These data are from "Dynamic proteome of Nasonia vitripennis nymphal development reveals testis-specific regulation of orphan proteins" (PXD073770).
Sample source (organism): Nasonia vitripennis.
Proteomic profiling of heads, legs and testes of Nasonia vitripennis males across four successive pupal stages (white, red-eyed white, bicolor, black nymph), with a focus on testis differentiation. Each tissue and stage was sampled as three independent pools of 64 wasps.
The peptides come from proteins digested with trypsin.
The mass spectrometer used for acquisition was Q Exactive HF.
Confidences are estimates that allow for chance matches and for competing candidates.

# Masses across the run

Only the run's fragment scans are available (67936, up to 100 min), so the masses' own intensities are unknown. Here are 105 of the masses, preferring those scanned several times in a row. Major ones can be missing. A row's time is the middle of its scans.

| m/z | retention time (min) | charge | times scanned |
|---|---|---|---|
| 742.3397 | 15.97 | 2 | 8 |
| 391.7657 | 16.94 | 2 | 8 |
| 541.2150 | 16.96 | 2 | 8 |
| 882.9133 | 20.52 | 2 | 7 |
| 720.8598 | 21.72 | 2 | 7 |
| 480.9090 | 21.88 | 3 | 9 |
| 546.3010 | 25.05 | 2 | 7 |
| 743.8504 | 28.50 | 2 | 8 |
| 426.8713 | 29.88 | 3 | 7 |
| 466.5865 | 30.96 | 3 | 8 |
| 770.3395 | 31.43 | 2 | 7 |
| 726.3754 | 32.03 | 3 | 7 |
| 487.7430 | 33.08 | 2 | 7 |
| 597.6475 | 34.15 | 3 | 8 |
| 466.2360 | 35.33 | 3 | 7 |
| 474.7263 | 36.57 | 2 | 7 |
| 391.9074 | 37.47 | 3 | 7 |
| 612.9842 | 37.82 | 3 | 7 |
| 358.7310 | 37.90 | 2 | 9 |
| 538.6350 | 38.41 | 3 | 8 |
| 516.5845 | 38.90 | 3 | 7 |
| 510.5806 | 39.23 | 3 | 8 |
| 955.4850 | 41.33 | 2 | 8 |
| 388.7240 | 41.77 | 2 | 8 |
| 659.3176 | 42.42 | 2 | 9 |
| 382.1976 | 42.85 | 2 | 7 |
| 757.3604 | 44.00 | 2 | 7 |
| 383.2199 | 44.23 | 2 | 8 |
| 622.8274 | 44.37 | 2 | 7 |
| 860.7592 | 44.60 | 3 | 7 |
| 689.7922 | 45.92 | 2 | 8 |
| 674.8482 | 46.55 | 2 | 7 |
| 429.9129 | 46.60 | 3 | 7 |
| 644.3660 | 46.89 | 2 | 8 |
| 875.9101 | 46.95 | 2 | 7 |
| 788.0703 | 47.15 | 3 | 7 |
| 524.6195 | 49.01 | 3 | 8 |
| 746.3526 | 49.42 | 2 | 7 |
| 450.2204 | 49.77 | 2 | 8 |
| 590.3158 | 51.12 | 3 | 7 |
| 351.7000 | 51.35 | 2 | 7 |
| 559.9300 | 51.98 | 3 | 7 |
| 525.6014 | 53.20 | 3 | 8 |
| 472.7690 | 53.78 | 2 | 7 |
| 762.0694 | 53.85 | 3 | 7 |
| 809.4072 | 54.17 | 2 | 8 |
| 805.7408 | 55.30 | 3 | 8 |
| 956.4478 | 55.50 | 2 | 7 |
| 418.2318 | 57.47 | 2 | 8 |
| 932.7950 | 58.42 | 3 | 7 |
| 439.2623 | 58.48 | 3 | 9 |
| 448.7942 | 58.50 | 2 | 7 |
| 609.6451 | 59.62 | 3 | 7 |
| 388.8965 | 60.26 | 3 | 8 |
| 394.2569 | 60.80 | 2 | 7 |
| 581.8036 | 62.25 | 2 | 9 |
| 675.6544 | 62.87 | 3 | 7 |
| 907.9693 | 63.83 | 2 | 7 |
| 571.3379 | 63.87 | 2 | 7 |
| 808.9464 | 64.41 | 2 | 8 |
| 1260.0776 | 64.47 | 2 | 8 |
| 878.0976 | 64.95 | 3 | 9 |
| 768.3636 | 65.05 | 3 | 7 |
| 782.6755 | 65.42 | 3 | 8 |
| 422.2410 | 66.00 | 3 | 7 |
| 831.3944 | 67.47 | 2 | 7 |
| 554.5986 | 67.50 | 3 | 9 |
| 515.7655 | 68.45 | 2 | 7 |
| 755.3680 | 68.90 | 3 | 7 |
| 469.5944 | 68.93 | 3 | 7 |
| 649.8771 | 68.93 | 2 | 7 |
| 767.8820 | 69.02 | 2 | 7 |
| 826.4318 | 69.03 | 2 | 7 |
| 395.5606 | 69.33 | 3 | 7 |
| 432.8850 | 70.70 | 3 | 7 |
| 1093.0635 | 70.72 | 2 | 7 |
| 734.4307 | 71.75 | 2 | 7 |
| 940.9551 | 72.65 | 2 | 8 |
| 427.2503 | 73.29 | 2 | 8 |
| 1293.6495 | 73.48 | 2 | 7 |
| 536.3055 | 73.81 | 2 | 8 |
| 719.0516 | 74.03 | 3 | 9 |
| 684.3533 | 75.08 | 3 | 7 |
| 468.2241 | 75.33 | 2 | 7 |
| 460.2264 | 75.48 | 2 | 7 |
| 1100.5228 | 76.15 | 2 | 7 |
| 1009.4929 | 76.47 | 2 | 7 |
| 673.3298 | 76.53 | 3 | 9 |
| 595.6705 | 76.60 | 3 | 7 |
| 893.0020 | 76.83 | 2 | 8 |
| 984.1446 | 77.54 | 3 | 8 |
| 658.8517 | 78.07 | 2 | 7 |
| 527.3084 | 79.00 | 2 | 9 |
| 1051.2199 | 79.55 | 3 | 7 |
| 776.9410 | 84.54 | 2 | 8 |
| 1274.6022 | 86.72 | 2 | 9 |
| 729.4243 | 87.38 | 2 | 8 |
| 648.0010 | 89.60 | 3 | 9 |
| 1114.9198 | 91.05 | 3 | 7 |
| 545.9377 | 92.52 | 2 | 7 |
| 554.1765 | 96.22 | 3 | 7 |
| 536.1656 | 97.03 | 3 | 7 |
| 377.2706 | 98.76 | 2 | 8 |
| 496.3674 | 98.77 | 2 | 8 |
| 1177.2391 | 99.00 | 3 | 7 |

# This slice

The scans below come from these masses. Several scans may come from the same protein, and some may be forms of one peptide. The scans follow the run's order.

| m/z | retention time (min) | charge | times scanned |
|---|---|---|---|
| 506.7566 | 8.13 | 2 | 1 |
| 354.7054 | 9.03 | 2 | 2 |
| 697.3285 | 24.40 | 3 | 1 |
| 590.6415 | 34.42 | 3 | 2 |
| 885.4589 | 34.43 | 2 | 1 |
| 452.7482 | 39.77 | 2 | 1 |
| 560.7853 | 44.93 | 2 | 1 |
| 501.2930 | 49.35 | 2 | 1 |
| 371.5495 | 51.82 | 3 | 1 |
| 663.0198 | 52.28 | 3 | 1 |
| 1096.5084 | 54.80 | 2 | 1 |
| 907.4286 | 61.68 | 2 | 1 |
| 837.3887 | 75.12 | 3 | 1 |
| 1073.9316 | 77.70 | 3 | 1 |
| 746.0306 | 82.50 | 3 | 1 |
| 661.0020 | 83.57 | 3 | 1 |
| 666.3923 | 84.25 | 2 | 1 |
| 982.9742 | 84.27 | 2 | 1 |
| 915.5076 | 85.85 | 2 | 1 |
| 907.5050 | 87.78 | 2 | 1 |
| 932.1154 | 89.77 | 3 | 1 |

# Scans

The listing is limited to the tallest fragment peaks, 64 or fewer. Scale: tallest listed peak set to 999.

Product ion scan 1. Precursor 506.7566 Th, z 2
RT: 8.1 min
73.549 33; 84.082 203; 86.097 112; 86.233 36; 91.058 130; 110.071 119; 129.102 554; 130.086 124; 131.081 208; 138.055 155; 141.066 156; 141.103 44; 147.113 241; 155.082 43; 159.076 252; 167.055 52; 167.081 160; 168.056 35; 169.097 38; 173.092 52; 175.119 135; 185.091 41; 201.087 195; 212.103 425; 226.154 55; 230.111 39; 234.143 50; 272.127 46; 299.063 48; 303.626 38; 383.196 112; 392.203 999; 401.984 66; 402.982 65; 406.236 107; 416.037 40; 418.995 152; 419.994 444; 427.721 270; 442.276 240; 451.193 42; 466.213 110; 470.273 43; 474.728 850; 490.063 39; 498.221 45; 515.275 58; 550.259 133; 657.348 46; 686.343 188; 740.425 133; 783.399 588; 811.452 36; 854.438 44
What it could be:
- ASAPSEHVSK: 99%
From: EndoU domain-containing protein (100123127, A0A7M7TAS4)
Peak annotations: y1 (147.113); y2 (234.143); y4 (470.273); y6 (686.343); y7 (783.399); y7^2+ (392.203); y8 (854.438); y8^2+ (427.721); b2 (159.076); b3 (230.111); y1-H2O (129.102); y1-NH3 (130.086); y7-H2O^2+ (383.196); b2-H2O (141.066); b3-H2O (212.103); a2 (131.081); int AP-CO (141.103); int PS-H2O (167.081); int AP (169.097); int PS (185.091); int PSEH (451.193); int PSEHV (550.259); Imm-K-NH3 (84.082); Imm-H (110.071)

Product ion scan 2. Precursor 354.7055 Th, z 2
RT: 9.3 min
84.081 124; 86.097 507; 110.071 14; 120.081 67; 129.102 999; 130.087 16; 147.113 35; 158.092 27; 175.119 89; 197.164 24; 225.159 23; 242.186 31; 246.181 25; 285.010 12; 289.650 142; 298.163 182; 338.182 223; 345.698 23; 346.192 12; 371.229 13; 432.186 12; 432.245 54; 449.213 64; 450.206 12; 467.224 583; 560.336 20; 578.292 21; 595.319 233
What it could be: no confident match

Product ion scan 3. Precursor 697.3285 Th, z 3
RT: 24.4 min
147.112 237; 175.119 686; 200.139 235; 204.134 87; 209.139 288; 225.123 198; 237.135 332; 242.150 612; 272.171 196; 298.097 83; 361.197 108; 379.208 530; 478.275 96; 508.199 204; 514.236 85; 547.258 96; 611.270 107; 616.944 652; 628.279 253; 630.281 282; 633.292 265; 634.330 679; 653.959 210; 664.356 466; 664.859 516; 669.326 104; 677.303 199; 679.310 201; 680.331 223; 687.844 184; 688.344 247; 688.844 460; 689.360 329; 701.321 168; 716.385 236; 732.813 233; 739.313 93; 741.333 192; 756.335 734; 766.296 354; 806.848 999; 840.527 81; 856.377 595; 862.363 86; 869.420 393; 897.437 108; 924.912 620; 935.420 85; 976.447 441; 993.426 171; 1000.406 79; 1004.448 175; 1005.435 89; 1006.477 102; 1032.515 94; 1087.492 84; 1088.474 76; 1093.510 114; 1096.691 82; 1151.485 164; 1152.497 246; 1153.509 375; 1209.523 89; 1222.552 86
What it could be:
- LQHVMQMESHIQNHSDR: 99%
From: Importin N-terminal domain-containing protein (A0A7M7H719)
Peak annotations: y1 (175.119); y4 (514.236); y5 (628.279); y6 (756.335); y7 (869.420); y8 (1006.477); y9 (1093.510); y9^2+ (547.258); y10 (1222.552); y11^2+ (677.303); y12^2+ (741.333); y13^2+ (806.848); y14^2+ (856.377); y15^2+ (924.912); y15^3+ (616.944); b2 (242.150); b3 (379.208); b4 (478.275); y6-NH3 (739.313); y12-NH3^2+ (732.813); b2-NH3 (225.123); b3-H2O (361.197); int HV-CO (209.139); int HV (237.135)

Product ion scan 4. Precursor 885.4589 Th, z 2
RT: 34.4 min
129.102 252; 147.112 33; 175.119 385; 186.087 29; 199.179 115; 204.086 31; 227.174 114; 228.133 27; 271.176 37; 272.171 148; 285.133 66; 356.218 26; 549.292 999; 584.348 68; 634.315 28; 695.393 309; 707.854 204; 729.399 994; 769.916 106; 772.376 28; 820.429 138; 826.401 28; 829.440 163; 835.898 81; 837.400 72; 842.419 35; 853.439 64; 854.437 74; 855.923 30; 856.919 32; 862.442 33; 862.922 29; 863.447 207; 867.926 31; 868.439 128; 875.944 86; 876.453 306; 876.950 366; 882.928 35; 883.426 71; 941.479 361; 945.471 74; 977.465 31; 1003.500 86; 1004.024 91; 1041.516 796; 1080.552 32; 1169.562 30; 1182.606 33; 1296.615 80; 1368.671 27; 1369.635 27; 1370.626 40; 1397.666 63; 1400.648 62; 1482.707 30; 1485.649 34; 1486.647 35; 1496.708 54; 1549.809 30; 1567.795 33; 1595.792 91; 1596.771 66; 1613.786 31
What it could be:
- LLETTDRPDGAQANLR: 99%
From: Importin N-terminal domain-containing protein (A0A7M7H719)
Peak annotations: y1 (175.119); y7 (729.399); y9 (941.479); y10^2+ (549.292); y13^2+ (707.854); y14^2+ (772.376); b2 (227.174); b3 (356.218); b7 (829.440); b9 (1041.516); b13 (1368.671); b14 (1482.707); b15 (1595.792); y2-NH3 (271.176); y12-NH3 (1296.615); y13-NH3 (1397.666); a2 (199.179); a15 (1567.795); precursor-H2O^2+ (876.453); precursor-NH3^2+ (876.950); int AN (186.087); int NL (228.133)

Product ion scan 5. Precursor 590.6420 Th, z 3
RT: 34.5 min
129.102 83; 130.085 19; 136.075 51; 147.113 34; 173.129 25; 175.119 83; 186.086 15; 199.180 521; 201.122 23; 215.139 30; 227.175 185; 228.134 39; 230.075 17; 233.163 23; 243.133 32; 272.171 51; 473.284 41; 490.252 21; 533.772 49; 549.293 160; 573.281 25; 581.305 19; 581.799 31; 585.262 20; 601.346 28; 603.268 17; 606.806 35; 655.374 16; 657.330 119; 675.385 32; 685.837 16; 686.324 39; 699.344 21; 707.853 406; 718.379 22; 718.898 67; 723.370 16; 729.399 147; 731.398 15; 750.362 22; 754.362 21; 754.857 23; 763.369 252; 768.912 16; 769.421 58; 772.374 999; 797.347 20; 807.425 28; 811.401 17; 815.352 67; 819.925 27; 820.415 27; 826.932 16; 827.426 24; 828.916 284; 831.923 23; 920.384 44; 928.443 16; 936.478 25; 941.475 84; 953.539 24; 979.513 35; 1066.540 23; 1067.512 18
The same neutral mass as scan 4, at another charge and at about the same time. Recurring here: scan 4's b2, y1, y7, y9, y10^2+, y13^2+ and y14^2+.
What it could be:
- LLETTDRPDGAQANLR: 99%
From: Importin N-terminal domain-containing protein (A0A7M7H719)
Peak annotations: y1 (175.119); y4 (473.284); y5 (601.346); y7 (729.399); y9 (941.475); y10^2+ (549.293); y11^2+ (606.806); y12^2+ (657.330); y13^2+ (707.853); y14^2+ (772.374); y15^2+ (828.916); b2 (227.175); y13-NH3^2+ (699.344); y14-H2O^2+ (763.369); a2 (199.180); int AN (186.086); int LE-CO (215.139); int NL (228.134); int LE (243.133)

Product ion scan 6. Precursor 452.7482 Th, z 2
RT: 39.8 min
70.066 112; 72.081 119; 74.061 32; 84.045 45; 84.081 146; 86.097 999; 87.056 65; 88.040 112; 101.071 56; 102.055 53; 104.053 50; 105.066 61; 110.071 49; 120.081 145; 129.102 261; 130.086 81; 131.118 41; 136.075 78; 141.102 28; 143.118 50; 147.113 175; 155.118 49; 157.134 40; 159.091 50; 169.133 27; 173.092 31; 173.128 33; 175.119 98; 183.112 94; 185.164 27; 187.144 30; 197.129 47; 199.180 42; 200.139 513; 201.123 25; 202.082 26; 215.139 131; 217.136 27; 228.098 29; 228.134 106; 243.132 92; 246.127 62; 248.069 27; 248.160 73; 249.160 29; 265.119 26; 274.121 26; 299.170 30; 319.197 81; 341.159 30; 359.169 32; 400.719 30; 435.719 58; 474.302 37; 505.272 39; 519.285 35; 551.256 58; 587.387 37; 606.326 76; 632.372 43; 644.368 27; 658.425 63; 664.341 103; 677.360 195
What it could be:
- NLATWATK: 99%
From: Importin N-terminal domain-containing protein (A0A7M7H719)
Peak annotations: y1 (147.113); y2 (248.160); y3 (319.197); y4 (505.272); y5 (606.326); y6 (677.360); b2 (228.134); b3 (299.170); y1-H2O (129.102); y1-NH3 (130.086); a1 (87.056); a2 (200.139); int AT (173.092); int ATW-H2O (341.159); int ATW (359.169); Imm-T (74.061); Imm-K-NH3 (84.081); Imm-L/I (86.097); Imm-W (159.091)

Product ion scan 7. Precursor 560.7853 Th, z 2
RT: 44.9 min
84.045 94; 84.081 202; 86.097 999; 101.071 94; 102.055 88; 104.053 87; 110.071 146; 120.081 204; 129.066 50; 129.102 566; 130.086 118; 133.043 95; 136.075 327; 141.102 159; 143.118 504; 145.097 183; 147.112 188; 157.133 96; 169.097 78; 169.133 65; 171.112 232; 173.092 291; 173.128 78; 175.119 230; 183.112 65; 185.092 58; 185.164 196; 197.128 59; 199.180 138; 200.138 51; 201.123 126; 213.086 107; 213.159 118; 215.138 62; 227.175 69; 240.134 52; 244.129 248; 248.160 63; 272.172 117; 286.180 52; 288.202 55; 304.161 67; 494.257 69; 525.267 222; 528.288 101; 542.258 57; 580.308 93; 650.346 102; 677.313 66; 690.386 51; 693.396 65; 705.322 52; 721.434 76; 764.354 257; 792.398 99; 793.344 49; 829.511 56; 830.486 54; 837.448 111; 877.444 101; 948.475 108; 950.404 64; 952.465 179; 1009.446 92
What it could be:
- TAAISFEEPR: 99%
From: G domain-containing protein (A0A7M7GDC4)
Peak annotations: y1 (175.119); y2 (272.172); y6 (764.354); y7 (877.444); y8 (948.475); b2 (173.092); b3 (244.129); a2 (145.097); Imm-E-H2O (84.045); Imm-L/I (86.097); Imm-E (102.055); Imm-F (120.081)

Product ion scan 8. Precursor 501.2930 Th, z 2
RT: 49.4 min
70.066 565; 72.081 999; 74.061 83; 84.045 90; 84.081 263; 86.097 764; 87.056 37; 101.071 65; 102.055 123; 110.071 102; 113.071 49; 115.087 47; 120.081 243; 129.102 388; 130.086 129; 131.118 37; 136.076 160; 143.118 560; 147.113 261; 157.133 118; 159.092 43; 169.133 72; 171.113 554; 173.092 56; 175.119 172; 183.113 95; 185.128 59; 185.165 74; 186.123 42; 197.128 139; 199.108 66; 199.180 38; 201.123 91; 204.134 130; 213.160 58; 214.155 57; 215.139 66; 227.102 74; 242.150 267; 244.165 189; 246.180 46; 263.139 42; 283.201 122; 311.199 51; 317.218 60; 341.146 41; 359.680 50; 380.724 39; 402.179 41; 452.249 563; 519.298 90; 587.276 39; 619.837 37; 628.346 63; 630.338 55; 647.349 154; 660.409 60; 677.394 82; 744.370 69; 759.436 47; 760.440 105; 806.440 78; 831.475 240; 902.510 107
What it could be:
- VAALQC(+57.02)LVK: 99%
From: Importin N-terminal domain-containing protein (A0A7M7H719)
Peak annotations: y1 (147.113); y2 (246.180); y4 (519.298); y5 (647.349); y6 (760.440); y6^2+ (380.724); y7 (831.475); y8 (902.510); b2 (171.113); b3 (242.150); y1-H2O (129.102); y1-NH3 (130.086); a2 (143.118); a3 (214.155); int AL-CO (157.133); int AL (185.128); int LV-CO (185.165); int LV (213.160); int LQC(+57.02) (402.179); Imm-V (72.081); Imm-Q-NH3 (84.045); Imm-K-NH3 (84.081); Imm-L/I (86.097); Imm-Q (101.071)

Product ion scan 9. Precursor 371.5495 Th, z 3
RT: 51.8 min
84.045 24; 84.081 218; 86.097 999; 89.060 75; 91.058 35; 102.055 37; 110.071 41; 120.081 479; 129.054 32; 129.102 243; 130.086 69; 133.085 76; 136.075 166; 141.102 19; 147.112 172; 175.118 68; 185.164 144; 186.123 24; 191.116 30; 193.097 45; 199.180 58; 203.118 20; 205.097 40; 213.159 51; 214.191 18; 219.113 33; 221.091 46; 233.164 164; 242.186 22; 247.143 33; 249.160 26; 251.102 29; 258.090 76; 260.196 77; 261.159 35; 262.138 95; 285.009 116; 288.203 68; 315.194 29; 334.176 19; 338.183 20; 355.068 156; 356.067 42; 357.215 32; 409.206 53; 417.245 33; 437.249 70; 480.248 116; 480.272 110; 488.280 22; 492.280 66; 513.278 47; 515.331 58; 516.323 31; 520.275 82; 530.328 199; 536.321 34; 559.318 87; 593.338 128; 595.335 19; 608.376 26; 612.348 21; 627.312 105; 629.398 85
What it could be:
- KIDYLGYIK: 99%
From: EndoU domain-containing protein (100123127, A0A7M7TAS4)
Peak annotations: y1 (147.112); y2 (260.196); b2 (242.186); b3 (357.215); b4 (520.275); y1-H2O (129.102); y1-NH3 (130.086); a2 (214.191); a4 (492.280); int YLG (334.176); Imm-K-NH3 (84.081); Imm-L/I (86.097); Imm-Y (136.075)

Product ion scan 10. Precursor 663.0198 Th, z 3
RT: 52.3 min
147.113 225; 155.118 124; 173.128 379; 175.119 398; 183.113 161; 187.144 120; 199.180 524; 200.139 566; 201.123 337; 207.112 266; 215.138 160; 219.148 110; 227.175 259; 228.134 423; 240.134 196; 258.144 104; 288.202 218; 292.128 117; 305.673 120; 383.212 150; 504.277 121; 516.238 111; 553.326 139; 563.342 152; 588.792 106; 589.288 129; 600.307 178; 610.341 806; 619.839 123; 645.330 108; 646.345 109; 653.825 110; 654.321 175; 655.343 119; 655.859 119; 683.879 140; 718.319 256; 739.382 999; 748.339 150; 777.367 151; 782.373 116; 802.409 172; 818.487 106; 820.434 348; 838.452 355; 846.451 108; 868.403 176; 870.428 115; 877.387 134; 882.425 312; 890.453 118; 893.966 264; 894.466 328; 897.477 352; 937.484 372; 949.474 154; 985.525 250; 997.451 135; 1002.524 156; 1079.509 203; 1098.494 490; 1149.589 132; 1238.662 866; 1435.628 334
What it could be:
- LSFGSEKPGVFVEGGIHAR: 99%
From: Peptidase M14 domain-containing protein (A0A7M7G9H0)
Peak annotations: y1 (175.119); y3 (383.212); y5 (553.326); y6 (610.341); y6^2+ (305.673); y7 (739.382); y8 (838.452); y9 (985.525); y12 (1238.662); y12^2+ (619.839); y13^2+ (683.879); y16^2+ (820.434); y17^2+ (893.966); y18^2+ (937.484); b2 (201.123); b8 (846.451); b10 (1002.524); b11 (1149.589); b2-H2O (183.113); a2 (173.128); int GGI (228.134); int EK-H2O (240.134); int EK (258.144); int SFG (292.128); y17^2+ isotope (894.466)

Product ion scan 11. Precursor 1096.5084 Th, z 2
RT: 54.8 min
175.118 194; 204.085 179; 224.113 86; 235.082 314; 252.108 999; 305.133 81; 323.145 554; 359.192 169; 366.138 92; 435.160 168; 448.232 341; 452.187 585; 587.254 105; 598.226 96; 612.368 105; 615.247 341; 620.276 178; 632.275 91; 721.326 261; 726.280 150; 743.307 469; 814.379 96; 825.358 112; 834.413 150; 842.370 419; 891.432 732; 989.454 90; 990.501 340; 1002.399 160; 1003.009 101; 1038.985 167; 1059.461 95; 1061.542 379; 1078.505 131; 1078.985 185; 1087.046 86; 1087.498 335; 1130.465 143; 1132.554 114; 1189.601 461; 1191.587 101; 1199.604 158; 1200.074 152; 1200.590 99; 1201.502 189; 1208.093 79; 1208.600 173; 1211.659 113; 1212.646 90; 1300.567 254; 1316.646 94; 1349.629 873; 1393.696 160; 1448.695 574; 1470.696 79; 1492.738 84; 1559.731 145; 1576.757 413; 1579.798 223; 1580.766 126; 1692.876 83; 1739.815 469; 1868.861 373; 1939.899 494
What it could be:
- NHAEYQVC(+57.02)GAAVGLTGDIC(+57.02)R selected as M+1: 99%
From: Importin N-terminal domain-containing protein (A0A7M7H719)
Peak annotations: y1 (175.118); y3 (448.232); y5 (620.276); y6 (721.326); y7 (834.413); y8 (891.432); y9 (990.501); y10 (1061.542); y12 (1189.601); y13 (1349.629); y14 (1448.695); y15 (1576.757); y16 (1739.815); y17 (1868.861); y18 (1939.899); y19^2+ (1038.985); b2 (252.108); b3 (323.145); b4 (452.187); b5 (615.247); b6 (743.307); b7 (842.370); b8 (1002.399); b10 (1130.465); b11 (1201.502); b12 (1300.567); b14 (1470.696); y15-NH3 (1559.731); b2-NH3 (235.082); b3-H2O (305.133); b4-NH3 (435.160); b5-NH3 (598.226); b6-NH3 (726.280); b7-NH3 (825.358); a2 (224.113); a5 (587.254); a7 (814.379); precursor-NH3^2+ (1087.498)

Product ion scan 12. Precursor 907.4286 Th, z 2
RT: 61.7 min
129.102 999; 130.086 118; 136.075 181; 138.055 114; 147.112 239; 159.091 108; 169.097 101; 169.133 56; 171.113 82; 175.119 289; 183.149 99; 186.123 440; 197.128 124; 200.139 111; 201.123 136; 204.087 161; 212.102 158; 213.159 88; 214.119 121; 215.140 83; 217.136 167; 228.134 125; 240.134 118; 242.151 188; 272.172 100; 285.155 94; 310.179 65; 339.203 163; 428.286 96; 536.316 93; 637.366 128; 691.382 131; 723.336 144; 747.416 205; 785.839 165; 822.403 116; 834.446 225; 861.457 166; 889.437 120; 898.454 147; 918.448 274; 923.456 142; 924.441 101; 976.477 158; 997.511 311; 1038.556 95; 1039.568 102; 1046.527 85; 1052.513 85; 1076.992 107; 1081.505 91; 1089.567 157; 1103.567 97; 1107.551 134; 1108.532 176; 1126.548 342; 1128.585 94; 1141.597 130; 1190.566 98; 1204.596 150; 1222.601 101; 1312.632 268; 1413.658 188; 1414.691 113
What it could be:
- SGQQTWEYSPQYALR: 99%
From: Mannosyltransferase (A0A7M7LIR4)
Peak annotations: y1 (175.119); y6 (747.416); y7 (834.446); y8 (997.511); y9 (1126.548); y10 (1312.632); y9-H2O (1108.532); Imm-Y (136.075); Imm-W (159.091)

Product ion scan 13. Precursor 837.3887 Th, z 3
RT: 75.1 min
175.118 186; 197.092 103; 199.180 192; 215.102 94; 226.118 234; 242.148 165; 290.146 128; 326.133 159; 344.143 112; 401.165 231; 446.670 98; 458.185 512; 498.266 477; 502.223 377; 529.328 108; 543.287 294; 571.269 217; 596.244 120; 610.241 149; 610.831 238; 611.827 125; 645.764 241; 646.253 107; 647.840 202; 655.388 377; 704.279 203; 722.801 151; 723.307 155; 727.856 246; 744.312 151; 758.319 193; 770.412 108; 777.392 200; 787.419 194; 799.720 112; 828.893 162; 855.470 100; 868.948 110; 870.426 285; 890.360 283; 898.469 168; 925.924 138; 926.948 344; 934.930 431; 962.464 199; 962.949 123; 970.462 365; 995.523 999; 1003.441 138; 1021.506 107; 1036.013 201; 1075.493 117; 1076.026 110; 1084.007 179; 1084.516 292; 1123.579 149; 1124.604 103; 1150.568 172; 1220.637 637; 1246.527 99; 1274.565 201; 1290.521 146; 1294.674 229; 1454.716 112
What it could be: no reliable match

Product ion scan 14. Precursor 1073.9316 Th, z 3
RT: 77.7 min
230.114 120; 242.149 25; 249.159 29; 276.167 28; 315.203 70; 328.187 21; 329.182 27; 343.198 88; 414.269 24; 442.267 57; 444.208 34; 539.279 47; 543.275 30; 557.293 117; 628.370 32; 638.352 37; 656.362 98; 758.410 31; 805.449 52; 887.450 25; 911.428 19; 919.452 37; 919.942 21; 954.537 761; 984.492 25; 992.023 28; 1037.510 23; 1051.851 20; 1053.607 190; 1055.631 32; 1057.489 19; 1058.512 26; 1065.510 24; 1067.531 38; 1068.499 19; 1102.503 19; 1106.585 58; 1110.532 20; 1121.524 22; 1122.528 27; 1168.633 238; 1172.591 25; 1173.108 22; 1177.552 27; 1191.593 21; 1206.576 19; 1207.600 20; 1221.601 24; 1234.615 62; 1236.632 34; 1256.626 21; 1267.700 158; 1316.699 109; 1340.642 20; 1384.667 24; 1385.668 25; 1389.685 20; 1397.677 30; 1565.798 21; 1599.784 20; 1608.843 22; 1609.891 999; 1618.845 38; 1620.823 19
What it could be: no confident match

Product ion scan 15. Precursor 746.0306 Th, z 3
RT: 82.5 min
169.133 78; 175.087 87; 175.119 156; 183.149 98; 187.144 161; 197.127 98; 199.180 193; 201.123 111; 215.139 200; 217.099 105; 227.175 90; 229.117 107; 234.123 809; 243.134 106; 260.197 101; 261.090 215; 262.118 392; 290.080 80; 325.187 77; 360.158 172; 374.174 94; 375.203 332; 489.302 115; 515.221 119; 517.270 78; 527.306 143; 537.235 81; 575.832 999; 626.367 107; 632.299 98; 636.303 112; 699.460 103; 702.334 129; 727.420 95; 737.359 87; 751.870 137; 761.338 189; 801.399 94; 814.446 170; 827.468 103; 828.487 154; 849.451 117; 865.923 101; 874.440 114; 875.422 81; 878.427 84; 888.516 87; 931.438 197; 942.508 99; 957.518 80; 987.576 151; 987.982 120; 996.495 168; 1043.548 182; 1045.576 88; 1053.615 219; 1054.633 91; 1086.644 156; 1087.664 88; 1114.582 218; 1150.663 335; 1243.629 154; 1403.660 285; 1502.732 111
What it could be:
- NFIMEVVC(+57.02)EATQSTHTQIK: 99%
From: Importin N-terminal domain-containing protein (A0A7M7H719)
Peak annotations: y2 (260.197); y4 (489.302); y5 (626.367); y6 (727.420); y7 (814.446); y8 (942.508); y9 (1043.548); y10 (1114.582); y11 (1243.629); y12 (1403.660); y12^2+ (702.334); y13 (1502.732); y13^2+ (751.870); y14^2+ (801.399); y15^2+ (865.923); y16^2+ (931.438); y17^2+ (987.982); b2 (262.118); b3 (375.203); a2 (234.123); int MEV (360.158); int IME (374.174)

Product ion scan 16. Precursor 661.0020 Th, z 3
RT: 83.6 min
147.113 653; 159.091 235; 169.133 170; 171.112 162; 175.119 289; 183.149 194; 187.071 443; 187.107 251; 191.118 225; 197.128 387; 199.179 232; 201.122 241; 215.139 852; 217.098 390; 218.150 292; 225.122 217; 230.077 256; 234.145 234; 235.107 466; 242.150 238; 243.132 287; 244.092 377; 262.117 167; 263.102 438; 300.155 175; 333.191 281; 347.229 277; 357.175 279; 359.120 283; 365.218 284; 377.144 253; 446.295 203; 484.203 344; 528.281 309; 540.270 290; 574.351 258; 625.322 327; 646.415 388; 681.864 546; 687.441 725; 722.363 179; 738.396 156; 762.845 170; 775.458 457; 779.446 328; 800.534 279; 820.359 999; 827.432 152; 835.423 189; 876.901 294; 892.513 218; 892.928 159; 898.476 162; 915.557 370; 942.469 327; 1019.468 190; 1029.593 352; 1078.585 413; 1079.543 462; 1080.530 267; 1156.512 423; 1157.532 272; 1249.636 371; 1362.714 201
What it could be:
- FDNEIIGLHDWIYFAK: 99%
From: EndoU domain-containing protein (100123127, A0A7M7TAS4)
Peak annotations: y1 (147.113); y2 (218.150); y3 (365.218); y4 (528.281); y7 (942.469); y8^2+ (540.270); y10 (1249.636); y10^2+ (625.322); y11 (1362.714); y11^2+ (681.864); b2 (263.102); b3 (377.144); y2-NH3 (201.122); a2 (235.107); int NEI (357.175); int DNE (359.120); Imm-W (159.091)

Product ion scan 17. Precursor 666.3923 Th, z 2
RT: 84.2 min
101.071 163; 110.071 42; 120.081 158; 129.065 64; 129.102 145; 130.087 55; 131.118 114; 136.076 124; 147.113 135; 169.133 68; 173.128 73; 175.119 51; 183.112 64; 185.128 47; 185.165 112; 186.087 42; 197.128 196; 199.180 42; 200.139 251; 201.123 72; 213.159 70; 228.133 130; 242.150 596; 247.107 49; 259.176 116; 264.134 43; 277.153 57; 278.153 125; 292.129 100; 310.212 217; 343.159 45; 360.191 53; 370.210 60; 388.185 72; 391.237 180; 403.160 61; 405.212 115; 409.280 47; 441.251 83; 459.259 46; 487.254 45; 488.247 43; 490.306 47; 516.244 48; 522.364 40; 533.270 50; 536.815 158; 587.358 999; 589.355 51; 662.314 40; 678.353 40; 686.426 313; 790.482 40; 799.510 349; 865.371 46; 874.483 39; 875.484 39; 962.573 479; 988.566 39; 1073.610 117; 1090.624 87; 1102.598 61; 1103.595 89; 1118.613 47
What it could be:
- GALQYLVPVLMK: 99%
From: Importin N-terminal domain-containing protein (A0A7M7H719)
Peak annotations: y1 (147.113); y2 (278.153); y3 (391.237); y4 (490.306); y5 (587.358); y6 (686.426); y7 (799.510); y8 (962.573); y9 (1090.624); b2 (129.065); b3 (242.150); b4 (370.210); b5 (533.270); y1-H2O (129.102); y1-NH3 (130.087); y9-NH3 (1073.610); b5-NH3 (516.244); a2 (101.071); int VP-CO (169.133); int AL (185.128); int LV-CO (185.165); int VP (197.128); int LV (213.159); int QY-CO (264.134); int YL (277.153); int QY (292.129); int LVP (310.212); int LQY (405.212); int LVPV (409.280); int PVLM (441.251); Imm-Y (136.076)

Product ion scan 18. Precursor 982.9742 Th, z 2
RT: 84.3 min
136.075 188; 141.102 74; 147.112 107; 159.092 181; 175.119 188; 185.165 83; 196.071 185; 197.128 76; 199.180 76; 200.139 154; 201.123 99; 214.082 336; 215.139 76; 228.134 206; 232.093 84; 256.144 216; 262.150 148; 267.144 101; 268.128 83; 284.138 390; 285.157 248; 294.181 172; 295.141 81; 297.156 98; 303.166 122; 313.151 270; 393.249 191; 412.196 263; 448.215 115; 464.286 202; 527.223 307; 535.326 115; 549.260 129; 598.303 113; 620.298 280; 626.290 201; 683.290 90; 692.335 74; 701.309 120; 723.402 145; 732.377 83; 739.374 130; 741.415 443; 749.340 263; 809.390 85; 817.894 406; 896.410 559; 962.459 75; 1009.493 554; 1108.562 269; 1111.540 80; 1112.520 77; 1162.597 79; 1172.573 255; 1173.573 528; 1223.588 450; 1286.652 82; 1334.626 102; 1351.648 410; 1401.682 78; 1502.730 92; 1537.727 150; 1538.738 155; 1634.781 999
What it could be:
- GSSVPWQDVLFEATGESR: 99%
From: Angiotensin-converting enzyme (100123549, A0A7M7G9F8)
Peak annotations: y1 (175.119); y2 (262.150); y4 (448.215); y5 (549.260); y6 (620.298); y7 (749.340); y8 (896.410); y9 (1009.493); y10 (1108.562); y11 (1223.588); y12 (1351.648); y13 (1537.727); y14 (1634.781); y14^2+ (817.894); b3 (232.093); y12-NH3 (1334.626); b3-H2O (214.082); b4-H2O (313.151); int VP (197.128); int PW-CO (256.144); int PW (284.138); int PWQ (412.196); int PWQD (527.223); int PWQDV (626.290); int PWQDVL (739.374); Imm-W (159.092); y13 isotope (1538.738)

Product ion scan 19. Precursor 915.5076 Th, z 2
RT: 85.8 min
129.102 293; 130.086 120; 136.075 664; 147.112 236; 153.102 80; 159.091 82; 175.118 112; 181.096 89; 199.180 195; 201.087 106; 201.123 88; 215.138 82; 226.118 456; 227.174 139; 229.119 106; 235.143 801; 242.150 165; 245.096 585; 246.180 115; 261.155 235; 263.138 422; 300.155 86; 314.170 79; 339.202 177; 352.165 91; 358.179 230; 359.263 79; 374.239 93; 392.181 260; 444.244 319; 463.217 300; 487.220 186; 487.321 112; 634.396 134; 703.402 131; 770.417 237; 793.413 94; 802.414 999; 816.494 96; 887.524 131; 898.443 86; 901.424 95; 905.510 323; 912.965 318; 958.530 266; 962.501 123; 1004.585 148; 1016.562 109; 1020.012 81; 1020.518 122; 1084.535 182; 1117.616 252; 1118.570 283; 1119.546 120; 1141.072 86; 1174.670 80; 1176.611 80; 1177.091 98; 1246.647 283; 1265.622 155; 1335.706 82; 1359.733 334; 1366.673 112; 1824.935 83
What it could be:
- LLPM(+15.99)IETEALTDLLNK: 90%
From: Importin N-terminal domain-containing protein (A0A7M7H719)
Peak annotations: y1 (147.112); y2 (261.155); y3 (374.239); y4 (487.321); y6 (703.402); y7 (816.494); y8 (887.524); y9 (1016.562); y10 (1117.616); y11 (1246.647); y12 (1359.733); y14^2+ (802.414); b2 (227.174); y1-H2O (129.102); y1-NH3 (130.086); y14-CH4SO^2+ (770.417); y14-H2O^2+ (793.413); a2 (199.180); int EAL (314.170); int LPM(+15.99) (358.179); int PM(+15.99)IE (487.220)

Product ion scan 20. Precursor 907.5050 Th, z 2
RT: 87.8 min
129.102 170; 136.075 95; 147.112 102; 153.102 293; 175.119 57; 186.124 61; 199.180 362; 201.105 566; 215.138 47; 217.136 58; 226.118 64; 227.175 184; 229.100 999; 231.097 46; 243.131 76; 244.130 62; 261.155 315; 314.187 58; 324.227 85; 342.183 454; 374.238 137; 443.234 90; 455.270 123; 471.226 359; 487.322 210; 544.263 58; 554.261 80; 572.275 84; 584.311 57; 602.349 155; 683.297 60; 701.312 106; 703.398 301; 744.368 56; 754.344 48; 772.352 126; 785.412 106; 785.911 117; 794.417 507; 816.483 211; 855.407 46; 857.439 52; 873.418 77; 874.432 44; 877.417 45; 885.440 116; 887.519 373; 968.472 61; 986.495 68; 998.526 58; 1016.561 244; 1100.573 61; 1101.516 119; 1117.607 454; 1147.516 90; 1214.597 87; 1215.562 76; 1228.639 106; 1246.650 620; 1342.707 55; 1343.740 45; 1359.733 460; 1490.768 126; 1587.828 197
Compared with scan 19, this peptide measures about 16.01 Da lighter. Recurring here: that scan's y4, y6, y7, y8, y9, y10, y11 and y12. Shifted by that mass, divided by the ion's charge: that scan's y14^2+ to 794.417.
What it could be:
- LLPMIETEALTDLLNK: 99%
From: Importin N-terminal domain-containing protein (A0A7M7H719)
Peak annotations: y1 (147.112); y2 (261.155); y3 (374.238); y4 (487.322); y5 (602.349); y6 (703.398); y7 (816.483); y8 (887.519); y9 (1016.561); y10 (1117.607); y11 (1246.650); y12 (1359.733); y13 (1490.768); y14 (1587.828); y14^2+ (794.417); b2 (227.175); b3 (324.227); b4 (455.270); b9 (998.526); y1-H2O (129.102); y2-NH3 (244.130); y10-NH3 (1100.573); y11-H2O (1228.639); y12-NH3 (1342.707); y14-H2O^2+ (785.412); a2 (199.180); int PM-CO (201.105); int LT (215.138); int PM (229.100); int ET (231.097); int IE (243.131); int LPM (342.183); int PMIE (471.226); int PMIET (572.275); int PMIETE (701.312); y14-H2O^2+ isotope (785.911)

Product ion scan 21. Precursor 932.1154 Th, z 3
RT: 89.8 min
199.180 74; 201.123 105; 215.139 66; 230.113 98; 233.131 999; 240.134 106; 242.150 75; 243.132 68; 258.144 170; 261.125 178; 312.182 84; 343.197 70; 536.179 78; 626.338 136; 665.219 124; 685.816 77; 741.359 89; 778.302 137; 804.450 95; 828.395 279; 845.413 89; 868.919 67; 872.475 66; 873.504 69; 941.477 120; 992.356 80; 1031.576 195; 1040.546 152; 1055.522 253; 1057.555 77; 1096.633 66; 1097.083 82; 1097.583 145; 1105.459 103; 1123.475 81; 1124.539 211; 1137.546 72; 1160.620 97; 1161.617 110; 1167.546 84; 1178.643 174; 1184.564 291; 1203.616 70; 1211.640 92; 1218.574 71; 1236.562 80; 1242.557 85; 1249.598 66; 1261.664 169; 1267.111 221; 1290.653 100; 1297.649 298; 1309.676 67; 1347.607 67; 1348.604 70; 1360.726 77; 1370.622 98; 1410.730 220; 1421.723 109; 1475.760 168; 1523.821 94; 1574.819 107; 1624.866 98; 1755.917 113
What it could be:
- M(+15.99)IPYC(+57.02)DEIMTLLLENLSDNTVHR selected as M+1: 99%
From: Importin N-terminal domain-containing protein (A0A7M7H719)
Peak annotations: y2 (312.182); y5 (626.338); y6 (741.359); y7 (828.395); y8 (941.477); y9 (1055.522); y10 (1184.564); y11 (1297.649); y12 (1410.730); y13 (1523.821); y14 (1624.866); y15 (1755.917); y20^2+ (1218.574); y21^2+ (1267.111); b2 (261.125); y10-NH3 (1167.546); b6-H2O (778.302); a2 (233.131); int LS (201.123); int TL (215.139); int EI (243.132); int PYC(+57.02)D (536.179); int PYC(+57.02)DE (665.219)

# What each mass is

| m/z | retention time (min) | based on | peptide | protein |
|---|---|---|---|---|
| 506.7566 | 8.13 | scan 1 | ASAPSEHVSK | EndoU domain-containing protein (A0A7M7TAS4) |
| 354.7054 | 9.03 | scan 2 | not assigned | - |
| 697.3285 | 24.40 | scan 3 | LQHVMQMESHIQNHSDR | Importin N-terminal domain-containing protein (A0A7M7H719) |
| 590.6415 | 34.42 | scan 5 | LLETTDRPDGAQANLR | Importin N-terminal domain-containing protein (A0A7M7H719) |
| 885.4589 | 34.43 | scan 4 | LLETTDRPDGAQANLR | Importin N-terminal domain-containing protein (A0A7M7H719) |
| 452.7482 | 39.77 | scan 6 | NLATWATK | Importin N-terminal domain-containing protein (A0A7M7H719) |
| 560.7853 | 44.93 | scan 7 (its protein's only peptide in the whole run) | TAAISFEEPR | G domain-containing protein (A0A7M7GDC4) (rests on one peptide) |
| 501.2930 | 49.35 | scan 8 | VAALQC(+57.02)LVK | Importin N-terminal domain-containing protein (A0A7M7H719) |
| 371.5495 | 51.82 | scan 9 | KIDYLGYIK | EndoU domain-containing protein (A0A7M7TAS4) |
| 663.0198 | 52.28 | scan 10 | LSFGSEKPGVFVEGGIHAR | Peptidase M14 domain-containing protein (A0A7M7G9H0) |
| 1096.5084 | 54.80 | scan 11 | NHAEYQVC(+57.02)GAAVGLTGDIC(+57.02)R selected as M+1 | Importin N-terminal domain-containing protein (A0A7M7H719) |
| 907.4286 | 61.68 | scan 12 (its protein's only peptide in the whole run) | SGQQTWEYSPQYALR | Mannosyltransferase (A0A7M7LIR4) (rests on one peptide) |
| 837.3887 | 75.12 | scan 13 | not assigned | - |
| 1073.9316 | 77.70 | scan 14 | not assigned | - |
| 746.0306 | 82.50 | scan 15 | NFIMEVVC(+57.02)EATQSTHTQIK | Importin N-terminal domain-containing protein (A0A7M7H719) |
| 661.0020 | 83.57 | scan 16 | FDNEIIGLHDWIYFAK | EndoU domain-containing protein (A0A7M7TAS4) |
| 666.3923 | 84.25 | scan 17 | GALQYLVPVLMK | Importin N-terminal domain-containing protein (A0A7M7H719) |
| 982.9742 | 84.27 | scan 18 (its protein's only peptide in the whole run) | GSSVPWQDVLFEATGESR | Angiotensin-converting enzyme (A0A7M7G9F8) (rests on one peptide) |
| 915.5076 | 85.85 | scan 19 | LLPM(+15.99)IETEALTDLLNK | Importin N-terminal domain-containing protein (A0A7M7H719) |
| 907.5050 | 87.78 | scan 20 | LLPMIETEALTDLLNK | Importin N-terminal domain-containing protein (A0A7M7H719) |
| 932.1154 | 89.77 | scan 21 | M(+15.99)IPYC(+57.02)DEIMTLLLENLSDNTVHR selected as M+1 | Importin N-terminal domain-containing protein (A0A7M7H719) |

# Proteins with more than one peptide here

- Scans 1, 9 and 16: 3 peptides of EndoU domain-containing protein (100123127, A0A7M7TAS4). These scans cover residues 120-129, 539-554 and 560-568 of its 651 residues.
- Scans 3, 4, 5, 6, 8, 11, 15, 17, 19, 20 and 21: 9 peptides of Importin N-terminal domain-containing protein (A0A7M7H719). These scans cover residues 221-248, 322-333, 515-530, 563-579, 666-685, 691-713, 839-854 and 865-872 of its 887 residues.